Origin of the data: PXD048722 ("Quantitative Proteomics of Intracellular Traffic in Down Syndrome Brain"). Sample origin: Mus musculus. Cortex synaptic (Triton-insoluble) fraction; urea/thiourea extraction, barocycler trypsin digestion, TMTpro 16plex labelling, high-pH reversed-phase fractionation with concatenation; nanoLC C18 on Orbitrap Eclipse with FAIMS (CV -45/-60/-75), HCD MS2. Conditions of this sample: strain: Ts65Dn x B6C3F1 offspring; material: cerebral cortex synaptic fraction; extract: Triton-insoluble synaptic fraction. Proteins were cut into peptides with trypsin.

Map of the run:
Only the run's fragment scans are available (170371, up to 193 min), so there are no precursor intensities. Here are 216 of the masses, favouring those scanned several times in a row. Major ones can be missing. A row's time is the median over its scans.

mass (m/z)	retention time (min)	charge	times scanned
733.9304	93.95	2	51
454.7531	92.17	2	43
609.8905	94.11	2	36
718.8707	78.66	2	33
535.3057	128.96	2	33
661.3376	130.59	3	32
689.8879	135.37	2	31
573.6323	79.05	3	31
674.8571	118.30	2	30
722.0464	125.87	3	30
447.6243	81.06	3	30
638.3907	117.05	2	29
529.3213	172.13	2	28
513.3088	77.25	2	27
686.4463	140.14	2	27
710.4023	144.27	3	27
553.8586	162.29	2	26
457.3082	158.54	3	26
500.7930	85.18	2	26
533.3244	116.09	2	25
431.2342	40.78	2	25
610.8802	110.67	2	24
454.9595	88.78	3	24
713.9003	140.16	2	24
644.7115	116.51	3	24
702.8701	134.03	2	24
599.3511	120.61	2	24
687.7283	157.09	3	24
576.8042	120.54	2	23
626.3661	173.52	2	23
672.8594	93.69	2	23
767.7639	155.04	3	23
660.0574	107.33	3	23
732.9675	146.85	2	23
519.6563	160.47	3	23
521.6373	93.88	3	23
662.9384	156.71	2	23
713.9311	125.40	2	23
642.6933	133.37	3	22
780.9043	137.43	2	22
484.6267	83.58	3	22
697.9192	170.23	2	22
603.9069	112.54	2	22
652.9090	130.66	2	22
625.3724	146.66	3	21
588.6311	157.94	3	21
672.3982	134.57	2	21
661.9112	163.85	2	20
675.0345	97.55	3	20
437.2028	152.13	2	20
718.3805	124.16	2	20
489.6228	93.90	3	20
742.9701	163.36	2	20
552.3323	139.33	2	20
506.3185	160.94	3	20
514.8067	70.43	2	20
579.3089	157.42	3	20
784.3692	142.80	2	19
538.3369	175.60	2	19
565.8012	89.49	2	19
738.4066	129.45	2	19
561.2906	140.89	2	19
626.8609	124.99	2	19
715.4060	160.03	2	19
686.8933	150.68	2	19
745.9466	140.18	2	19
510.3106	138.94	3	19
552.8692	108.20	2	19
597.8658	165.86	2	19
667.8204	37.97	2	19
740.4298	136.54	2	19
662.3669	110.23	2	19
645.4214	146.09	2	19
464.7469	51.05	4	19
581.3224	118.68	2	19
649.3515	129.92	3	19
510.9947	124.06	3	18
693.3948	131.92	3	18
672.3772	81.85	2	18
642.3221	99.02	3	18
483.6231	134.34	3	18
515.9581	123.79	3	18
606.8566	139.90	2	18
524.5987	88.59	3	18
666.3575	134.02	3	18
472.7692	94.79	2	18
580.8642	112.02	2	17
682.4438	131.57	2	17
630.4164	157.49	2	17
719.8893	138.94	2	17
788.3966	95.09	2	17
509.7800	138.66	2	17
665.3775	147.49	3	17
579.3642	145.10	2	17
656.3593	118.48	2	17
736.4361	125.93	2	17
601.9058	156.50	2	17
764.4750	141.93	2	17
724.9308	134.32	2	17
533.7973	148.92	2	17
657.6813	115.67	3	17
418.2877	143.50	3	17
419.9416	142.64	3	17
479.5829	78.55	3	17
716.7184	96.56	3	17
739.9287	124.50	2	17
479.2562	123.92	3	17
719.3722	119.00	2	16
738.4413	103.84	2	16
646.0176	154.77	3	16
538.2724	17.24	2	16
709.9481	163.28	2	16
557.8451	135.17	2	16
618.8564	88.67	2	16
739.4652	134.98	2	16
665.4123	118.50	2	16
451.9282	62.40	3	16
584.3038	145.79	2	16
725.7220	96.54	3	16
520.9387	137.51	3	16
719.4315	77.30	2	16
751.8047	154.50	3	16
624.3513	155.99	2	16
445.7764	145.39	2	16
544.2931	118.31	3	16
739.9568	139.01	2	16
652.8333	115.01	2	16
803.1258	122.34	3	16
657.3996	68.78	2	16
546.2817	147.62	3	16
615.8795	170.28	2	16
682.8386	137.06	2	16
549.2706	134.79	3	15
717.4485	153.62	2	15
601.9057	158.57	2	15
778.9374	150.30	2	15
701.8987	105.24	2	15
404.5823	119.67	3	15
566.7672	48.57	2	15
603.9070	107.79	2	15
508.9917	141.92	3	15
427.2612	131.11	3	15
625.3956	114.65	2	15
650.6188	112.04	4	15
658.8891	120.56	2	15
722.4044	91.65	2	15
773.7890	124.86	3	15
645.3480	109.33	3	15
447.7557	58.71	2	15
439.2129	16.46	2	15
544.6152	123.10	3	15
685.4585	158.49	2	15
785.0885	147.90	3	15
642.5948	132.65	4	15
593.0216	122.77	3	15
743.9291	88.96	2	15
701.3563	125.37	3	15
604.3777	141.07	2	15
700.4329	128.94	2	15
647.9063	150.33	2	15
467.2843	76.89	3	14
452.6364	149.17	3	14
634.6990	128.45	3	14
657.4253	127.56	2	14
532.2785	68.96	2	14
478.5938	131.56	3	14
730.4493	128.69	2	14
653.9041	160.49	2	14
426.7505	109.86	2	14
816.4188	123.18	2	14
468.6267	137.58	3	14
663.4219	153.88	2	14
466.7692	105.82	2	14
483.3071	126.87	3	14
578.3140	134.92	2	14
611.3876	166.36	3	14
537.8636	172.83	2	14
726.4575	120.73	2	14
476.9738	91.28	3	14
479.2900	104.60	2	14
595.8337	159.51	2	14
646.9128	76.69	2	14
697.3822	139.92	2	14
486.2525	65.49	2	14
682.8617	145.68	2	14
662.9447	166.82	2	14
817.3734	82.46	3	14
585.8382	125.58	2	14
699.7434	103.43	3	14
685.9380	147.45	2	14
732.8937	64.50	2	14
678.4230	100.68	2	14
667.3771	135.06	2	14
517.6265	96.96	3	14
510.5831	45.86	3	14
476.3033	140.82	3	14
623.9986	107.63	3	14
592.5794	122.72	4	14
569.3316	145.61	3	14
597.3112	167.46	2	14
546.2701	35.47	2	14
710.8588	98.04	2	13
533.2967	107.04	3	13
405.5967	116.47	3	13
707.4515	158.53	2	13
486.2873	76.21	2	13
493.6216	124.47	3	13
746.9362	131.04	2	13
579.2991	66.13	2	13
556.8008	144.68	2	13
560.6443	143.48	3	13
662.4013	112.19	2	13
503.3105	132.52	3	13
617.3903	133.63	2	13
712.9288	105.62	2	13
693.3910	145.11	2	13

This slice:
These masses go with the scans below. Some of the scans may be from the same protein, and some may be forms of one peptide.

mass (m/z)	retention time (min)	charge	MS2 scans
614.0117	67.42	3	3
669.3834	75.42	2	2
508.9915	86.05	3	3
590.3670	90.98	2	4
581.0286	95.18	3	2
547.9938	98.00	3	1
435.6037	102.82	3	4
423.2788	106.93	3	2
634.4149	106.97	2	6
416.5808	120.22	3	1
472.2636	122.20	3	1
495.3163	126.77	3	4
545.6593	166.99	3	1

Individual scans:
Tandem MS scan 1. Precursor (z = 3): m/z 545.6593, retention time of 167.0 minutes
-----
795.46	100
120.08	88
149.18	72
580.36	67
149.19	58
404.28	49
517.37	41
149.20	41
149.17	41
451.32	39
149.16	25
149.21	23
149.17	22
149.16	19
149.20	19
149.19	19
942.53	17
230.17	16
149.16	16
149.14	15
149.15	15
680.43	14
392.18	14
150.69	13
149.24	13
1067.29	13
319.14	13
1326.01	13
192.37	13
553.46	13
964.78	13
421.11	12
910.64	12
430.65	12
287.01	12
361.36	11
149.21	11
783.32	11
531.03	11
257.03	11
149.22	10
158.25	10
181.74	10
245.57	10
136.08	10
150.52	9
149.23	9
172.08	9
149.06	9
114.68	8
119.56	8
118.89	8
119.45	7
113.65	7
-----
Possible identities:
1. [TMTpro]-VIYDFIEK[TMTpro] | fairly high, 95%
Protein: Actin nucleation-promoting factor WASL (Wasl, Q91YD9)
Explained peaks: y1 +K[TMTpro] at 451.32, y2 +E at 580.36, b1 +[TMTpro]-V at 404.28, b2 +I at 517.37, b3 +Y at 680.43, b4 +D at 795.46, b5 +F at 942.53, int IYD at 392.18, imm(F) at 120.08, imm(Y) at 136.08

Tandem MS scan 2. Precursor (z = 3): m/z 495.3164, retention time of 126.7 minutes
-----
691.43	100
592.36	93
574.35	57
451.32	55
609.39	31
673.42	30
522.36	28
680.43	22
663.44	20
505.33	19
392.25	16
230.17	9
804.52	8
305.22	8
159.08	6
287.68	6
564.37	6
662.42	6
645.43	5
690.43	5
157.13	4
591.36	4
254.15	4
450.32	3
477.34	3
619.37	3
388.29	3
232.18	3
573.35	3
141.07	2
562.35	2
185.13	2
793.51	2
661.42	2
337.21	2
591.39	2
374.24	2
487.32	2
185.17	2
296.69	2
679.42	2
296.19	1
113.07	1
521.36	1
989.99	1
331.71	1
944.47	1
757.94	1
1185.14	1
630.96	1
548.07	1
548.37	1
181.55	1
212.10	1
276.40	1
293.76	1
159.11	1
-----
Possible identities:
1. [TMTpro]-SLSVIASAK[TMTpro] | high, 99%
Protein: Metabotropic glycine receptor (Gpr158, Q8C419)
Explained peaks: y1 +K[TMTpro] at 451.32, y2 +A at 522.36, y3 +S at 609.39, y4 +A at 680.43, y5 +I at 793.51, b1 +[TMTpro]-S at 392.25, b2 +L at 505.33, b3 +S at 592.36, b4 +V at 691.43, b5 +I at 804.52, y3-H2O at 591.39, y3-H2O++ at 296.19, y3-NH3++ at 296.69, y4-H2O at 662.42, y4-H2O++ at 331.71, b2-H2O at 487.32, b3-H2O at 574.35, b4-H2O at 673.42, a2 at 477.34, a3 at 564.37, a4 at 663.44, int AS-H2O at 141.07, int IA-CO at 157.13, int AS at 159.08, int IA at 185.13, tag ion at 305.22

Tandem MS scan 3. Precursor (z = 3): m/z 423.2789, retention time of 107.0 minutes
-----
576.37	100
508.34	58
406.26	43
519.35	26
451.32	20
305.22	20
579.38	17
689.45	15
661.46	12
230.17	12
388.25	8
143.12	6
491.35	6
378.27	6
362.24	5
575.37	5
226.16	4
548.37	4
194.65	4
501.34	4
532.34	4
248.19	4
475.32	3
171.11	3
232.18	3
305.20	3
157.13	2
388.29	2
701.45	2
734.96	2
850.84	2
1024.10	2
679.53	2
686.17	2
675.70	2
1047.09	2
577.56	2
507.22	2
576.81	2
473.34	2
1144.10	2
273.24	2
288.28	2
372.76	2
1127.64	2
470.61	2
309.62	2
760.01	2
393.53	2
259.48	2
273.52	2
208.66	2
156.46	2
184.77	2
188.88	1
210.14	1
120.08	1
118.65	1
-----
Possible identities:
1. [TMTpro]-TLGLAGK[TMTpro] | fairly high, 95%
Protein: Metabotropic glycine receptor (Gpr158, Q8C419)
Explained peaks: y1 +K[TMTpro] at 451.32, y1++ at 226.16, y2 +G at 508.34, y3 +A at 579.38, b1 +[TMTpro]-T at 406.26, b2 +L at 519.35, b3 +G at 576.37, b4 +L at 689.45, b2-H2O at 501.34, a1 at 378.27, a2 at 491.35, a3 at 548.37, a4 at 661.46, int LG-CO at 143.12, int LG at 171.11, tag ion at 305.22

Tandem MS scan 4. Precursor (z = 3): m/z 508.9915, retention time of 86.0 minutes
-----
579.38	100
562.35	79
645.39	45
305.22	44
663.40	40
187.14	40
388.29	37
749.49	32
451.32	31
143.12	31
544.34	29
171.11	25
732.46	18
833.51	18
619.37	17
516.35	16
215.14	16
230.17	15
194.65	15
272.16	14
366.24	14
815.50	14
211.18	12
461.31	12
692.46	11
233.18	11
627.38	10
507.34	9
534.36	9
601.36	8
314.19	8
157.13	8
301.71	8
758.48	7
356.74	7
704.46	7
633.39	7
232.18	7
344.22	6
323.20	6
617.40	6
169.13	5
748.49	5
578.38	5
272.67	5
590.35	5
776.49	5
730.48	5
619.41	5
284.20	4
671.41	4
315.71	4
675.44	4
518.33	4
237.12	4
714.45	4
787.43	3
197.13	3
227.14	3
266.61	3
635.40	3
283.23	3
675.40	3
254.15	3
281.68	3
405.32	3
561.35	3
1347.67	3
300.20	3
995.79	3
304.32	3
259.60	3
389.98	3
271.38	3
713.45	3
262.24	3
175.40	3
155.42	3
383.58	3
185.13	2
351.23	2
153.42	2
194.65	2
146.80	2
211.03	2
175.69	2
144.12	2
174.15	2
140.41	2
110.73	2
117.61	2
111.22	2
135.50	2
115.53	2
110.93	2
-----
Against scan 3, this peptide measures about 257.14 Da heavier. The peaks in common include that scan's y1 and y3. Shifted by that mass: scan 3's b1 to 663.40 (b3 here), b2 to 776.49 (b4 here), b3 to 833.51 (b5 here).
Possible identities:
1. EK[TMTpro]TLGLAGK[TMTpro] | high, 99%
Protein: Metabotropic glycine receptor (Gpr158, Q8C419)
Explained peaks: y1 +K[TMTpro] at 451.32, y3 +AG at 579.38, y4 +L at 692.46, y5 +G at 749.49, b2 +EK[TMTpro] at 562.35, b2++ at 281.68, b3 +T at 663.40, b4 +L at 776.49, b5 +G at 833.51, y4-NH3 at 675.44, y5-NH3 at 732.46, b2-H2O at 544.34, b2-H2O++ at 272.67, b3-H2O at 645.39, b3-H2O++ at 323.20, b4-H2O at 758.48, b5-H2O at 815.50, a2 at 534.36, a3 at 635.40, a4 at 748.49, int LG-CO at 143.12, int LA-CO at 157.13, int LG at 171.11, int LA at 185.13, int TL-CO at 187.14, int TL-H2O at 197.13, int TL at 215.14, int TLG-H2O at 254.15, int TLG at 272.16, int LGL at 284.20, int K[TMTpro]TLG at 704.46, tag ion at 305.22

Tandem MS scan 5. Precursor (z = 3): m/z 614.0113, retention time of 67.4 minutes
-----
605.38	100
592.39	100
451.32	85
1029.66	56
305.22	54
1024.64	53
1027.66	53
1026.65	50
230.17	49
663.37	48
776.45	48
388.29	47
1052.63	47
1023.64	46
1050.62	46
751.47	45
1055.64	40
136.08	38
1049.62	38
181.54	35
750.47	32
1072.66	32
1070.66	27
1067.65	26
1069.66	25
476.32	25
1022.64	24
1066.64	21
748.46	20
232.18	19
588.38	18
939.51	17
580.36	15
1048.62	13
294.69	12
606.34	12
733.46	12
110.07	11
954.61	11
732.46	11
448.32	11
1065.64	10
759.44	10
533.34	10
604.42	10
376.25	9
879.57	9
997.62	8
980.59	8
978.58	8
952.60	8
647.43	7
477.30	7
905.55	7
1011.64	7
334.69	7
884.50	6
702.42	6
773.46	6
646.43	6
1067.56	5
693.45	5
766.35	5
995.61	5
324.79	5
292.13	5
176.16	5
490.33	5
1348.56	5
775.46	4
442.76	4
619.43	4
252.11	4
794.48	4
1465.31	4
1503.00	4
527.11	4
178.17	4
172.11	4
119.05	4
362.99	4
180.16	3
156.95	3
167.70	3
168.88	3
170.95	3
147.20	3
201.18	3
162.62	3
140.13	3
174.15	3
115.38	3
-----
Possible identities:
1. [TMTpro]-ATEGLYQANHK[TMTpro] | high, 99%
Protein: Metabotropic glycine receptor (Gpr158, Q8C419)
Explained peaks: y1 +K[TMTpro] at 451.32, y2 +H at 588.38, y2++ at 294.69, y3 +N at 702.42, y4 +A at 773.46, b1 +[TMTpro]-A at 376.25, b2 +T at 477.30, b3 +E at 606.34, b4 +G at 663.37, b5 +L at 776.45, b6 +Y at 939.51, b7 +Q at 1067.56, y5-NH3 at 884.50, a5 at 748.46, imm(H) at 110.07, imm(Y) at 136.08, tag ion at 305.22

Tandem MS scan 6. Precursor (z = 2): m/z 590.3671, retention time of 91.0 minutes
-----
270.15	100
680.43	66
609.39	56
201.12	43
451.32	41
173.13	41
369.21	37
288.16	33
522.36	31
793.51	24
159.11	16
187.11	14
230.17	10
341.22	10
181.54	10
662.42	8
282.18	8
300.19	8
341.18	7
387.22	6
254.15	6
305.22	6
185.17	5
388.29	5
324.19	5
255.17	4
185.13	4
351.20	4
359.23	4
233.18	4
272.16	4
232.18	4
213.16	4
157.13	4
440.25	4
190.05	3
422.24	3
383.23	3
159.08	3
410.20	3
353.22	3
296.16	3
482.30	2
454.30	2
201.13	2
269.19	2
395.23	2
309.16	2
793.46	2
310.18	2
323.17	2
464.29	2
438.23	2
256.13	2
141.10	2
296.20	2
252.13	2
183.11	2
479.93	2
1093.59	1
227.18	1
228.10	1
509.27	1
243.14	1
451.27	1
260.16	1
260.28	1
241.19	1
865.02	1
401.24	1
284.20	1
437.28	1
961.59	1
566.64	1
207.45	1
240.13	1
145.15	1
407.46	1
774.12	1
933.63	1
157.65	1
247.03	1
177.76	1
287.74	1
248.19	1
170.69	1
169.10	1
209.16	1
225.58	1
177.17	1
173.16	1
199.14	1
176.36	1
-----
Against scan 2, this peptide measures about 304.21 Da lighter. The peaks in common include scan 2's y1, y2, y3, y4 and y5. Shifted by that mass: that scan's b2 to 201.12, b3 to 288.16, b4 to 387.22.
Possible identities:
1. SLSVIASAK[TMTpro] | high, 99%
Protein: Metabotropic glycine receptor (Gpr158, Q8C419)
Explained peaks: y1 +K[TMTpro] at 451.32, y2 +A at 522.36, y3 +S at 609.39, y4 +A at 680.43, y5 +I at 793.51, b2 +SL at 201.12, b3 +S at 288.16, b4 +V at 387.22, y4-H2O at 662.42, b2-H2O at 183.11, b3-H2O at 270.15, b4-H2O at 369.21, b5-H2O at 482.30, a2 at 173.13, a3 at 260.16, a4 at 359.23, int IA-CO at 157.13, int AS at 159.08, int SV-CO at 159.11, int SV-H2O at 169.10, int IA at 185.13, int VI-CO at 185.17, int SV at 187.11, int VI at 213.16, int IAS-H2O at 254.15, int IAS at 272.16, int LSV-H2O at 282.18, int VIA at 284.20, int LSV at 300.19, tag ion at 305.22

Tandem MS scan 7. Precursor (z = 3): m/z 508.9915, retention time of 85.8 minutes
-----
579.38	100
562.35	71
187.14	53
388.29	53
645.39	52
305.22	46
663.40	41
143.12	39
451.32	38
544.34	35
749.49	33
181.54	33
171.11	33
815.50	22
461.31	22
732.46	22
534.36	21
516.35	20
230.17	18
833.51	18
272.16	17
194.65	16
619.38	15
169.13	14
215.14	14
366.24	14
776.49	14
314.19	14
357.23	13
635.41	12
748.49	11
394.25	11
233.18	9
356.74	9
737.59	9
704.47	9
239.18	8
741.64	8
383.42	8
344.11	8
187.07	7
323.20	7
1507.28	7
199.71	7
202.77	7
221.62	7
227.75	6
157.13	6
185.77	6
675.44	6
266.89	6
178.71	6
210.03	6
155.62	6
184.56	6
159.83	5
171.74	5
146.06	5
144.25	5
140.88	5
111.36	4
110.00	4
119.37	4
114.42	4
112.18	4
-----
The same precursor as scan 4 and at about the same time. Shared peaks include that scan's b2, b3, b4, b5, y1, y3 and y5.
Possible identities:
1. EK[TMTpro]TLGLAGK[TMTpro] | high, 99%
Protein: Metabotropic glycine receptor (Gpr158, Q8C419)
Explained peaks: y1 +K[TMTpro] at 451.32, y3 +AG at 579.38, y5 +GL at 749.49, b2 +EK[TMTpro] at 562.35, b3 +T at 663.40, b4 +L at 776.49, b5 +G at 833.51, y4-NH3 at 675.44, y5-NH3 at 732.46, b2-H2O at 544.34, b3-H2O at 645.39, b3-H2O++ at 323.20, b5-H2O at 815.50, a2 at 534.36, a3 at 635.41, a4 at 748.49, int LG-CO at 143.12, int LG at 171.11, int TL-CO at 187.14, int TL at 215.14, int TLG at 272.16, int K[TMTpro]TLG at 704.47, tag ion at 305.22

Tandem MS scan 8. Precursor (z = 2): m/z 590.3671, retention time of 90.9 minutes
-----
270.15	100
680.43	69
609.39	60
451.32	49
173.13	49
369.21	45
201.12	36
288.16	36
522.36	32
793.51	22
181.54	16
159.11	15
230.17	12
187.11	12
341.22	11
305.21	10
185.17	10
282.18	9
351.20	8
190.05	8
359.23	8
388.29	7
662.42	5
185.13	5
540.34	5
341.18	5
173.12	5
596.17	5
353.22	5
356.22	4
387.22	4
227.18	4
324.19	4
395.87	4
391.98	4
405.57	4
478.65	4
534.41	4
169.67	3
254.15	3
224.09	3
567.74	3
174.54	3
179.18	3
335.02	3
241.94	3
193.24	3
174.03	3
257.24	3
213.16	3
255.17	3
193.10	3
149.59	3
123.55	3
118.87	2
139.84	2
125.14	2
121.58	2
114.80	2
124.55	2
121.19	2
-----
Same precursor as scan 6 and at about the same time. The peaks in common include scan 6's b2, b3, b4, y1, y2, y3, y4 and y5.
Possible identities:
1. SLSVIASAK[TMTpro] | high, 99%
Protein: Metabotropic glycine receptor (Gpr158, Q8C419)
Explained peaks: y1 +K[TMTpro] at 451.32, y2 +A at 522.36, y3 +S at 609.39, y4 +A at 680.43, y5 +I at 793.51, b2 +SL at 201.12, b3 +S at 288.16, b4 +V at 387.22, y4-H2O at 662.42, b3-H2O at 270.15, b4-H2O at 369.21, a2 at 173.13, a4 at 359.23, int SV-CO at 159.11, int IA at 185.13, int VI-CO at 185.17, int SV at 187.11, int VI at 213.16, tag ion at 305.21

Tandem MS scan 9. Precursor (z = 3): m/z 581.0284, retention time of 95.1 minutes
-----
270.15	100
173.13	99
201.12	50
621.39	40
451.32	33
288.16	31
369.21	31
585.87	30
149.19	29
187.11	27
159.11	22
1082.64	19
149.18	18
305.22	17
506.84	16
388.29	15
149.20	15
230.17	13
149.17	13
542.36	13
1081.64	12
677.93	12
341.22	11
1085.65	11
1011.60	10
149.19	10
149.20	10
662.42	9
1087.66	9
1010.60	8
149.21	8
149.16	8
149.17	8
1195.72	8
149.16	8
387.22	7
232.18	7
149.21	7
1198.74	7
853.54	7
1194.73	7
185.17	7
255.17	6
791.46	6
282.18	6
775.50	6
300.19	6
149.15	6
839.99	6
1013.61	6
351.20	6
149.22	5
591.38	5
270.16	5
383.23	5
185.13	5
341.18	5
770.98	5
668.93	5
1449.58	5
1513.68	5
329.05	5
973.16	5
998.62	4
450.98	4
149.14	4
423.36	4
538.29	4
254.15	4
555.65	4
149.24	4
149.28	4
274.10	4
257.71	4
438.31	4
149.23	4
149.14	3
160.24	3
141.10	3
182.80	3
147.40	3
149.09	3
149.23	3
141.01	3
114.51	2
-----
Against scan 6, the neutral mass is about 561.34 Da heavier. The peaks in common include scan 6's b2, b3, b4 and y1.
Possible identities:
1. SLSVIASAK[TMTpro]EK[TMTpro] | high, 99%
Protein: Metabotropic glycine receptor (Gpr158, Q8C419)
Explained peaks: y1 +K[TMTpro] at 451.32, y3++ +K[TMTpro]E at 506.84, y4++ +A at 542.36, y5++ +S at 585.87, y6++ +A at 621.39, y7++ +I at 677.93, y9++ +SV at 770.98, b2 +SL at 201.12, b3 +S at 288.16, b4 +V at 387.22, y7-H2O++ at 668.93, b3-H2O at 270.15, b4-H2O at 369.21, a2 at 173.13, int SV-CO at 159.11, int IA at 185.13, int SV at 187.11, int LSV-H2O at 282.18, int LSV at 300.19, int SAK[TMTpro] at 591.38, int ASAK[TMTpro] at 662.42, tag ion at 305.22

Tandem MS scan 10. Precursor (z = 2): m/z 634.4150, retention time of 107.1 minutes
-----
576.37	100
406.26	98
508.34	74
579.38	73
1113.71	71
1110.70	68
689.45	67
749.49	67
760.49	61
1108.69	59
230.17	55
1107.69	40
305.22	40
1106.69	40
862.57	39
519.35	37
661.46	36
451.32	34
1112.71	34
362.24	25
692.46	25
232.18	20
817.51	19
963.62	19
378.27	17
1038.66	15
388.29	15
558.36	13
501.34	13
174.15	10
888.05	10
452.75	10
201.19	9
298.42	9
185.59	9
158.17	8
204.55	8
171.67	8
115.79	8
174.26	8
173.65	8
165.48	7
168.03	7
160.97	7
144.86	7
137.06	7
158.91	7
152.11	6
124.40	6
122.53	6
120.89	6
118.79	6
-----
The same neutral mass as scan 3, in a different charge state and at about the same time. Recurring here: that scan's b1, b2, b3, b4, y1, y2 and y3.
Possible identities:
1. [TMTpro]-TLGLAGK[TMTpro] | high, 99%
Protein: Metabotropic glycine receptor (Gpr158, Q8C419)
Explained peaks: y1 +K[TMTpro] at 451.32, y2 +G at 508.34, y3 +A at 579.38, y4 +L at 692.46, y5 +G at 749.49, y6 +L at 862.57, b1 +[TMTpro]-T at 406.26, b2 +L at 519.35, b3 +G at 576.37, b4 +L at 689.45, b5 +A at 760.49, b6 +G at 817.51, b2-H2O at 501.34, b3-H2O at 558.36, a1 at 378.27, a4 at 661.46, tag ion at 305.22

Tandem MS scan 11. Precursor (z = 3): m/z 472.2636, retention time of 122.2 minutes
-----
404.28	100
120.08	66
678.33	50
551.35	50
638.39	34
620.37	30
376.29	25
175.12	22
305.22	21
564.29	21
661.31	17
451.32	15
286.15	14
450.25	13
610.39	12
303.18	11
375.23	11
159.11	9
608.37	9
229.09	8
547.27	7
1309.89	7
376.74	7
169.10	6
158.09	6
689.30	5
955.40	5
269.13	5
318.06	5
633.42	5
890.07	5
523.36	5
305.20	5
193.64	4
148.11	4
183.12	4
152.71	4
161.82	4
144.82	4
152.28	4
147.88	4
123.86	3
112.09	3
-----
Possible identities:
1. [TMTpro]-VFSVNNFQR | high, 99%
Protein: Metabotropic glycine receptor (Gpr158, Q8C419)
Explained peaks: y1 +R at 175.12, y2 +Q at 303.18, y3 +F at 450.25, y4 +N at 564.29, y5 +N at 678.33, b1 +[TMTpro]-V at 404.28, b2 +F at 551.35, b3 +S at 638.39, y1-NH3 at 158.09, y2-NH3 at 286.15, y4-NH3 at 547.27, y5-NH3 at 661.31, b3-H2O at 620.37, a1 at 376.29, a2 at 523.36, a3 at 610.39, int NN at 229.09, imm(R-NH3) at 112.09, imm(F) at 120.08, tag ion at 305.22

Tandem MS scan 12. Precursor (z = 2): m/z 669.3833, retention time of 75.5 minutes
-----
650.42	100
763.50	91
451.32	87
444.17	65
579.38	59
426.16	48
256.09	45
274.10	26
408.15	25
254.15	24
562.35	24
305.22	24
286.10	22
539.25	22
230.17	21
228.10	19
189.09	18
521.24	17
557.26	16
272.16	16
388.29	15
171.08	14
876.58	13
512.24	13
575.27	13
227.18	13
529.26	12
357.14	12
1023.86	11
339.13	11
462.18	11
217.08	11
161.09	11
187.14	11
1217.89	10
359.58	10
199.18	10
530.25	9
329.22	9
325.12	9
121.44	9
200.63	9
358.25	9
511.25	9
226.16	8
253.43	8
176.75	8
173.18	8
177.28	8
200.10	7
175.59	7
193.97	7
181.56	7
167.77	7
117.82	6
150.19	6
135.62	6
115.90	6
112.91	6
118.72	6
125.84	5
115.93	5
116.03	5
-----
Possible identities:
1. STDGTILAQK[TMTpro] | high, 99%
Protein: Metabotropic glycine receptor (Gpr158, Q8C419)
Explained peaks: y1 +K[TMTpro] at 451.32, y2 +Q at 579.38, y3 +A at 650.42, y4 +L at 763.50, y5 +I at 876.58, b2 +ST at 189.09, b5 +DGT at 462.18, b6 +I at 575.27, y2-NH3 at 562.35, b2-H2O at 171.08, b3-H2O at 286.10, b5-H2O at 444.17, b6-H2O at 557.26, a2 at 161.09, int IL-CO at 199.18, int AQ at 200.10, int TD at 217.08, int IL at 227.18, int GTI-H2O at 254.15, int TDG-H2O at 256.09, int GTI at 272.16, int TDG at 274.10, tag ion at 305.22

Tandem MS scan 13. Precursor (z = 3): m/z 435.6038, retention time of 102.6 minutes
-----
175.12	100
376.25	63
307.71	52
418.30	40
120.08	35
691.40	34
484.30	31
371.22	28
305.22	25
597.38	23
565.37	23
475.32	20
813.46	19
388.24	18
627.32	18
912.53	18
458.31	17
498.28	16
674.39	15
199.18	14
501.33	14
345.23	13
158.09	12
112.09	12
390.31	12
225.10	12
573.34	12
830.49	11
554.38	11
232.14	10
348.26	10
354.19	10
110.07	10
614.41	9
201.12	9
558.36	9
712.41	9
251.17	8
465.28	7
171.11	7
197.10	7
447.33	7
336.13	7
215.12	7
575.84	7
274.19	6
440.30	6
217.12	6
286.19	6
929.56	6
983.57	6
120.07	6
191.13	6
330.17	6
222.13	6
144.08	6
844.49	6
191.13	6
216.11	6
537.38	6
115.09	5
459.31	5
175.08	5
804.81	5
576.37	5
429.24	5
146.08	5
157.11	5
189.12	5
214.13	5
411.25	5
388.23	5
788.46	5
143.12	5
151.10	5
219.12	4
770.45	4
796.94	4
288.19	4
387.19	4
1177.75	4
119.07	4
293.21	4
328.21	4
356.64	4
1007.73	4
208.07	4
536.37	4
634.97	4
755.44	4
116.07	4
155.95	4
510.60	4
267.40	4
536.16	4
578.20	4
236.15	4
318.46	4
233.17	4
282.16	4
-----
Possible identities:
1. [TMTpro]-AVTDLLGRR | high, 99%
Protein: Actin nucleation-promoting factor WASL (Wasl, Q91YD9)
Explained peaks: y1 +R at 175.12, y3 +GR at 388.24, y4 +L at 501.33, y4++ at 251.17, y5 +L at 614.41, y5++ at 307.71, y7 +TD at 830.49, y8 +V at 929.56, y8++ at 465.28, b1 +[TMTpro]-A at 376.25, b2 +V at 475.32, b3 +T at 576.37, b4 +D at 691.40, y1-H2O at 157.11, y1-NH3 at 158.09, y3-NH3 at 371.22, y4-NH3 at 484.30, y5-NH3 at 597.38, y6-NH3 at 712.41, y7-NH3 at 813.46, y8-NH3 at 912.53, b3-H2O at 558.36, a1 at 348.26, a2 at 447.33, int LG-CO at 143.12, int LG at 171.11, int VT at 201.12, int GR at 214.13, int TDL at 330.17, int VTDL at 429.24, int LLGR at 440.30, imm(R-NH3) at 112.09, tag ion at 305.22

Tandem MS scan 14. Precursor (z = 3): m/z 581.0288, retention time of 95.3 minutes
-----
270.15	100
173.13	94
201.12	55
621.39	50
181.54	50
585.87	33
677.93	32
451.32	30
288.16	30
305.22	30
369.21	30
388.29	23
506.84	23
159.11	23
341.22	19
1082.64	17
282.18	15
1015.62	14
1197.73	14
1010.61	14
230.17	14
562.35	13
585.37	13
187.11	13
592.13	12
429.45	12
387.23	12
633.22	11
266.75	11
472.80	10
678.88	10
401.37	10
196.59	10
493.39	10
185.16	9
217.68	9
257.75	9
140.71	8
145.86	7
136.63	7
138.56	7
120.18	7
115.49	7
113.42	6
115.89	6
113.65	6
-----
Same precursor as scan 9 and at about the same time. The peaks in common include scan 9's b2, b3, b4, y1, y3++, y5++, y6++ and y7++.
Possible identities:
1. SLSVIASAK[TMTpro]EK[TMTpro] | high, 99%
Protein: Metabotropic glycine receptor (Gpr158, Q8C419)
Explained peaks: y1 +K[TMTpro] at 451.32, y3++ +K[TMTpro]E at 506.84, y5++ +SA at 585.87, y6++ +A at 621.39, y7++ +I at 677.93, b2 +SL at 201.12, b3 +S at 288.16, b4 +V at 387.23, y2-H2O at 562.35, b3-H2O at 270.15, b4-H2O at 369.21, a2 at 173.13, int SV-CO at 159.11, int SV at 187.11, tag ion at 305.22

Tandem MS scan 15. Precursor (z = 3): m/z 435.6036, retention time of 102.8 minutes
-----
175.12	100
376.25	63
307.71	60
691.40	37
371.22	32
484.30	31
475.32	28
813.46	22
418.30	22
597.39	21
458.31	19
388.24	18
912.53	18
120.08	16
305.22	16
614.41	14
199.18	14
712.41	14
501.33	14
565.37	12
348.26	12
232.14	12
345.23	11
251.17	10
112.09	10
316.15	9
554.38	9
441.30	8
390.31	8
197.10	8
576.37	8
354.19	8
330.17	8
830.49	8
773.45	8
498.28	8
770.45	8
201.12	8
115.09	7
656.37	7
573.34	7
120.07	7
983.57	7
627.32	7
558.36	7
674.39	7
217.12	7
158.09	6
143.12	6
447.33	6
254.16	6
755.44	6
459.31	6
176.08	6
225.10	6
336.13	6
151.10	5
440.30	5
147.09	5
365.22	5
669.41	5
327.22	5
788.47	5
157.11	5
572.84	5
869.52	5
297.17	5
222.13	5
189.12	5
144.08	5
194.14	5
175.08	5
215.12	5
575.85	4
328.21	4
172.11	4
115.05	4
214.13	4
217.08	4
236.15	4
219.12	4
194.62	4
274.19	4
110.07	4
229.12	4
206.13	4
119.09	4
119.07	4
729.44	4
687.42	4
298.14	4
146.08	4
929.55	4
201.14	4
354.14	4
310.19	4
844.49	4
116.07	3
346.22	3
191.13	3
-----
Same precursor as scan 13 and at about the same time. Shared peaks include that scan's y1, y3, y4, y4++, y5, y5++, y7 and y8.
Possible identities:
1. [TMTpro]-AVTDLLGRR | high, 99%
Protein: Actin nucleation-promoting factor WASL (Wasl, Q91YD9)
Explained peaks: y1 +R at 175.12, y3 +GR at 388.24, y3++ at 194.62, y4 +L at 501.33, y4++ at 251.17, y5 +L at 614.41, y5++ at 307.71, y6 +D at 729.44, y6++ at 365.22, y7 +T at 830.49, y8 +V at 929.55, b1 +[TMTpro]-A at 376.25, b2 +V at 475.32, b3 +T at 576.37, b4 +D at 691.40, y1-H2O at 157.11, y1-NH3 at 158.09, y3-NH3 at 371.22, y4-NH3 at 484.30, y5-NH3 at 597.39, y6-NH3 at 712.41, y7-NH3 at 813.46, y8-NH3 at 912.53, b3-H2O at 558.36, a1 at 348.26, a2 at 447.33, int VT at 201.12, int GR at 214.13, int TD at 217.08, int DL at 229.12, int VTD-H2O at 298.14, int VTD at 316.15, int LGR at 327.22, int TDL at 330.17, int LLGR at 440.30, imm(R-NH3) at 112.09, tag ion at 305.22

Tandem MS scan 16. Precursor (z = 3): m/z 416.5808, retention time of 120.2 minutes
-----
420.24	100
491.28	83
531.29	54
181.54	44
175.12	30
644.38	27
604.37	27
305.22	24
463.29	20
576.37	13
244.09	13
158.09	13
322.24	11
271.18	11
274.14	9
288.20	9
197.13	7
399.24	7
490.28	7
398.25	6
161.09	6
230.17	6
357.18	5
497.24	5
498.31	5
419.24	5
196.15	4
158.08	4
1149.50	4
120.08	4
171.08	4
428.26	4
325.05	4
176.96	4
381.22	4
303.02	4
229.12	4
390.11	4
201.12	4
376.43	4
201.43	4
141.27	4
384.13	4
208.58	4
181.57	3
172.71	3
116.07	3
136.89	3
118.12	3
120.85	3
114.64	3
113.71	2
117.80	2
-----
Possible identities:
1. [TMTpro]-DALLDQIR | high, 99%
Protein: Actin nucleation-promoting factor WASL (Wasl, Q91YD9)
Explained peaks: y1 +R at 175.12, y2 +I at 288.20, y4 +DQ at 531.29, y5 +L at 644.38, b1 +[TMTpro]-D at 420.24, b2 +A at 491.28, b3 +L at 604.37, y1-NH3 at 158.09, y2-NH3 at 271.18, y3-H2O at 398.25, y3-NH3 at 399.24, a2 at 463.29, a3 at 576.37, int LD-CO at 201.12, int LD at 229.12, int DQ at 244.09, int LDQ at 357.18, tag ion at 305.22

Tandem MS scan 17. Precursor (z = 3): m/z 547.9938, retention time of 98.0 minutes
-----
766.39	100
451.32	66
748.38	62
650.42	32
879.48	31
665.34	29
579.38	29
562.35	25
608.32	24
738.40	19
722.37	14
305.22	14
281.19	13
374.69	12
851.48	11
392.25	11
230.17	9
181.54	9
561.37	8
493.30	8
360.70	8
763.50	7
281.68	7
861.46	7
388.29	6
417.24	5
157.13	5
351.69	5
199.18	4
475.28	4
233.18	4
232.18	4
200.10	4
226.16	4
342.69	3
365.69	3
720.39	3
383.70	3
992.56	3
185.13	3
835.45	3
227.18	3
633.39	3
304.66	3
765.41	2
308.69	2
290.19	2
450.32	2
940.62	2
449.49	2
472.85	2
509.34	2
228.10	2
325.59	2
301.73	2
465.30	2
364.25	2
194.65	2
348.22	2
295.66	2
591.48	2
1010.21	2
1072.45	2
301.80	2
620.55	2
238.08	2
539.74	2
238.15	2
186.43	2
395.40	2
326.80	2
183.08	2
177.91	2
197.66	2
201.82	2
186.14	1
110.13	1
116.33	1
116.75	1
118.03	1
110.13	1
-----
Against scan 12, this peptide measures about 304.21 Da heavier. Recurring here: scan 12's y1, y2, y3 and y4. Moved by the same mass: scan 12's b2 to 493.30, b5 to 766.39, b6 to 879.48.
Possible identities:
1. [TMTpro]-STDGTILAQK[TMTpro] | high, 99%
Protein: Metabotropic glycine receptor (Gpr158, Q8C419)
Explained peaks: y1 +K[TMTpro] at 451.32, y1++ at 226.16, y2 +Q at 579.38, y2++ at 290.19, y3 +A at 650.42, y4 +L at 763.50, b1 +[TMTpro]-S at 392.25, b2 +T at 493.30, b3 +D at 608.32, b4 +G at 665.34, b5 +T at 766.39, b6 +I at 879.48, b7 +L at 992.56, y2-H2O at 561.37, y2-NH3 at 562.35, y2-NH3++ at 281.68, y3-NH3 at 633.39, b2-H2O at 475.28, b5-H2O at 748.38, b6-H2O at 861.46, a1 at 364.25, a2 at 465.30, a5 at 738.40, a6 at 851.48, int LA-CO at 157.13, int LA at 185.13, int IL-CO at 199.18, int AQ at 200.10, int IL at 227.18, tag ion at 305.22

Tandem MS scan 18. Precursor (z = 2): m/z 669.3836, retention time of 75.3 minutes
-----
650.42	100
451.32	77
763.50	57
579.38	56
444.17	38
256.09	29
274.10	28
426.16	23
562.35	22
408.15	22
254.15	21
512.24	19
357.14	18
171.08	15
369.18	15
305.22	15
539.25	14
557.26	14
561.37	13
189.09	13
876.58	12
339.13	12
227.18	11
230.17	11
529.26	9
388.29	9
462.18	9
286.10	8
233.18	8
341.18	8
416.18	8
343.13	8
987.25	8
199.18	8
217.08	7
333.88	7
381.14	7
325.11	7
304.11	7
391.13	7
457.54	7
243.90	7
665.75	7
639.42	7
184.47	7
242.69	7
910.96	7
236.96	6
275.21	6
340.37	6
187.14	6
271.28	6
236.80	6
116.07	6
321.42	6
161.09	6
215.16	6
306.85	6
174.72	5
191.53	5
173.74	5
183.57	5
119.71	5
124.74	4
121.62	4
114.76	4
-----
Same precursor as scan 12 and at about the same time. Recurring here: that scan's b2, b5, y1, y2, y3, y4 and y5.
Possible identities:
1. STDGTILAQK[TMTpro] | high, 99%
Protein: Metabotropic glycine receptor (Gpr158, Q8C419)
Explained peaks: y1 +K[TMTpro] at 451.32, y2 +Q at 579.38, y3 +A at 650.42, y4 +L at 763.50, y5 +I at 876.58, b2 +ST at 189.09, b3 +D at 304.11, b5 +GT at 462.18, y2-H2O at 561.37, y2-NH3 at 562.35, b2-H2O at 171.08, b3-H2O at 286.10, b4-H2O at 343.13, b5-H2O at 444.17, b6-H2O at 557.26, a2 at 161.09, int IL-CO at 199.18, int TD at 217.08, int IL at 227.18, int TDG-H2O at 256.09, int TDG at 274.10, tag ion at 305.22

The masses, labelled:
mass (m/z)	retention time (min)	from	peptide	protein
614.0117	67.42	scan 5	[TMTpro]-ATEGLYQANHK[TMTpro]	Gpr158
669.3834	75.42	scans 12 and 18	STDGTILAQK[TMTpro]	Gpr158
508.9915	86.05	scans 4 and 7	EK[TMTpro]TLGLAGK[TMTpro]	Gpr158
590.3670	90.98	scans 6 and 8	SLSVIASAK[TMTpro]	Gpr158
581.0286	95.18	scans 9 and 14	SLSVIASAK[TMTpro]EK[TMTpro]	Gpr158
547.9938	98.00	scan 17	[TMTpro]-STDGTILAQK[TMTpro]	Gpr158
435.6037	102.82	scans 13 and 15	[TMTpro]-AVTDLLGRR	Wasl
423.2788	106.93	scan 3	[TMTpro]-TLGLAGK[TMTpro]	Gpr158
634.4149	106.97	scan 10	[TMTpro]-TLGLAGK[TMTpro]	Gpr158
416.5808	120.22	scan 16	[TMTpro]-DALLDQIR	Wasl
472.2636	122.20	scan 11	[TMTpro]-VFSVNNFQR	Gpr158
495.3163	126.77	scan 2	[TMTpro]-SLSVIASAK[TMTpro]	Gpr158
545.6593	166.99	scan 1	[TMTpro]-VIYDFIEK[TMTpro]	Wasl

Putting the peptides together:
- Scans 1, 13, 15 and 16: 3 peptides of Actin nucleation-promoting factor WASL (Wasl, Q91YD9). These scans cover residues 130-138, 251-258 and 431-438 of its 501 residues.
- Scans 2, 3, 4, 5, 6, 7, 8, 9, 10, 11, 12, 14, 17 and 18: 7 peptides of Metabotropic glycine receptor (Gpr158, Q8C419). These scans cover residues 64-73, 363-371, 902-919 and 1048-1058 of its 1200 residues.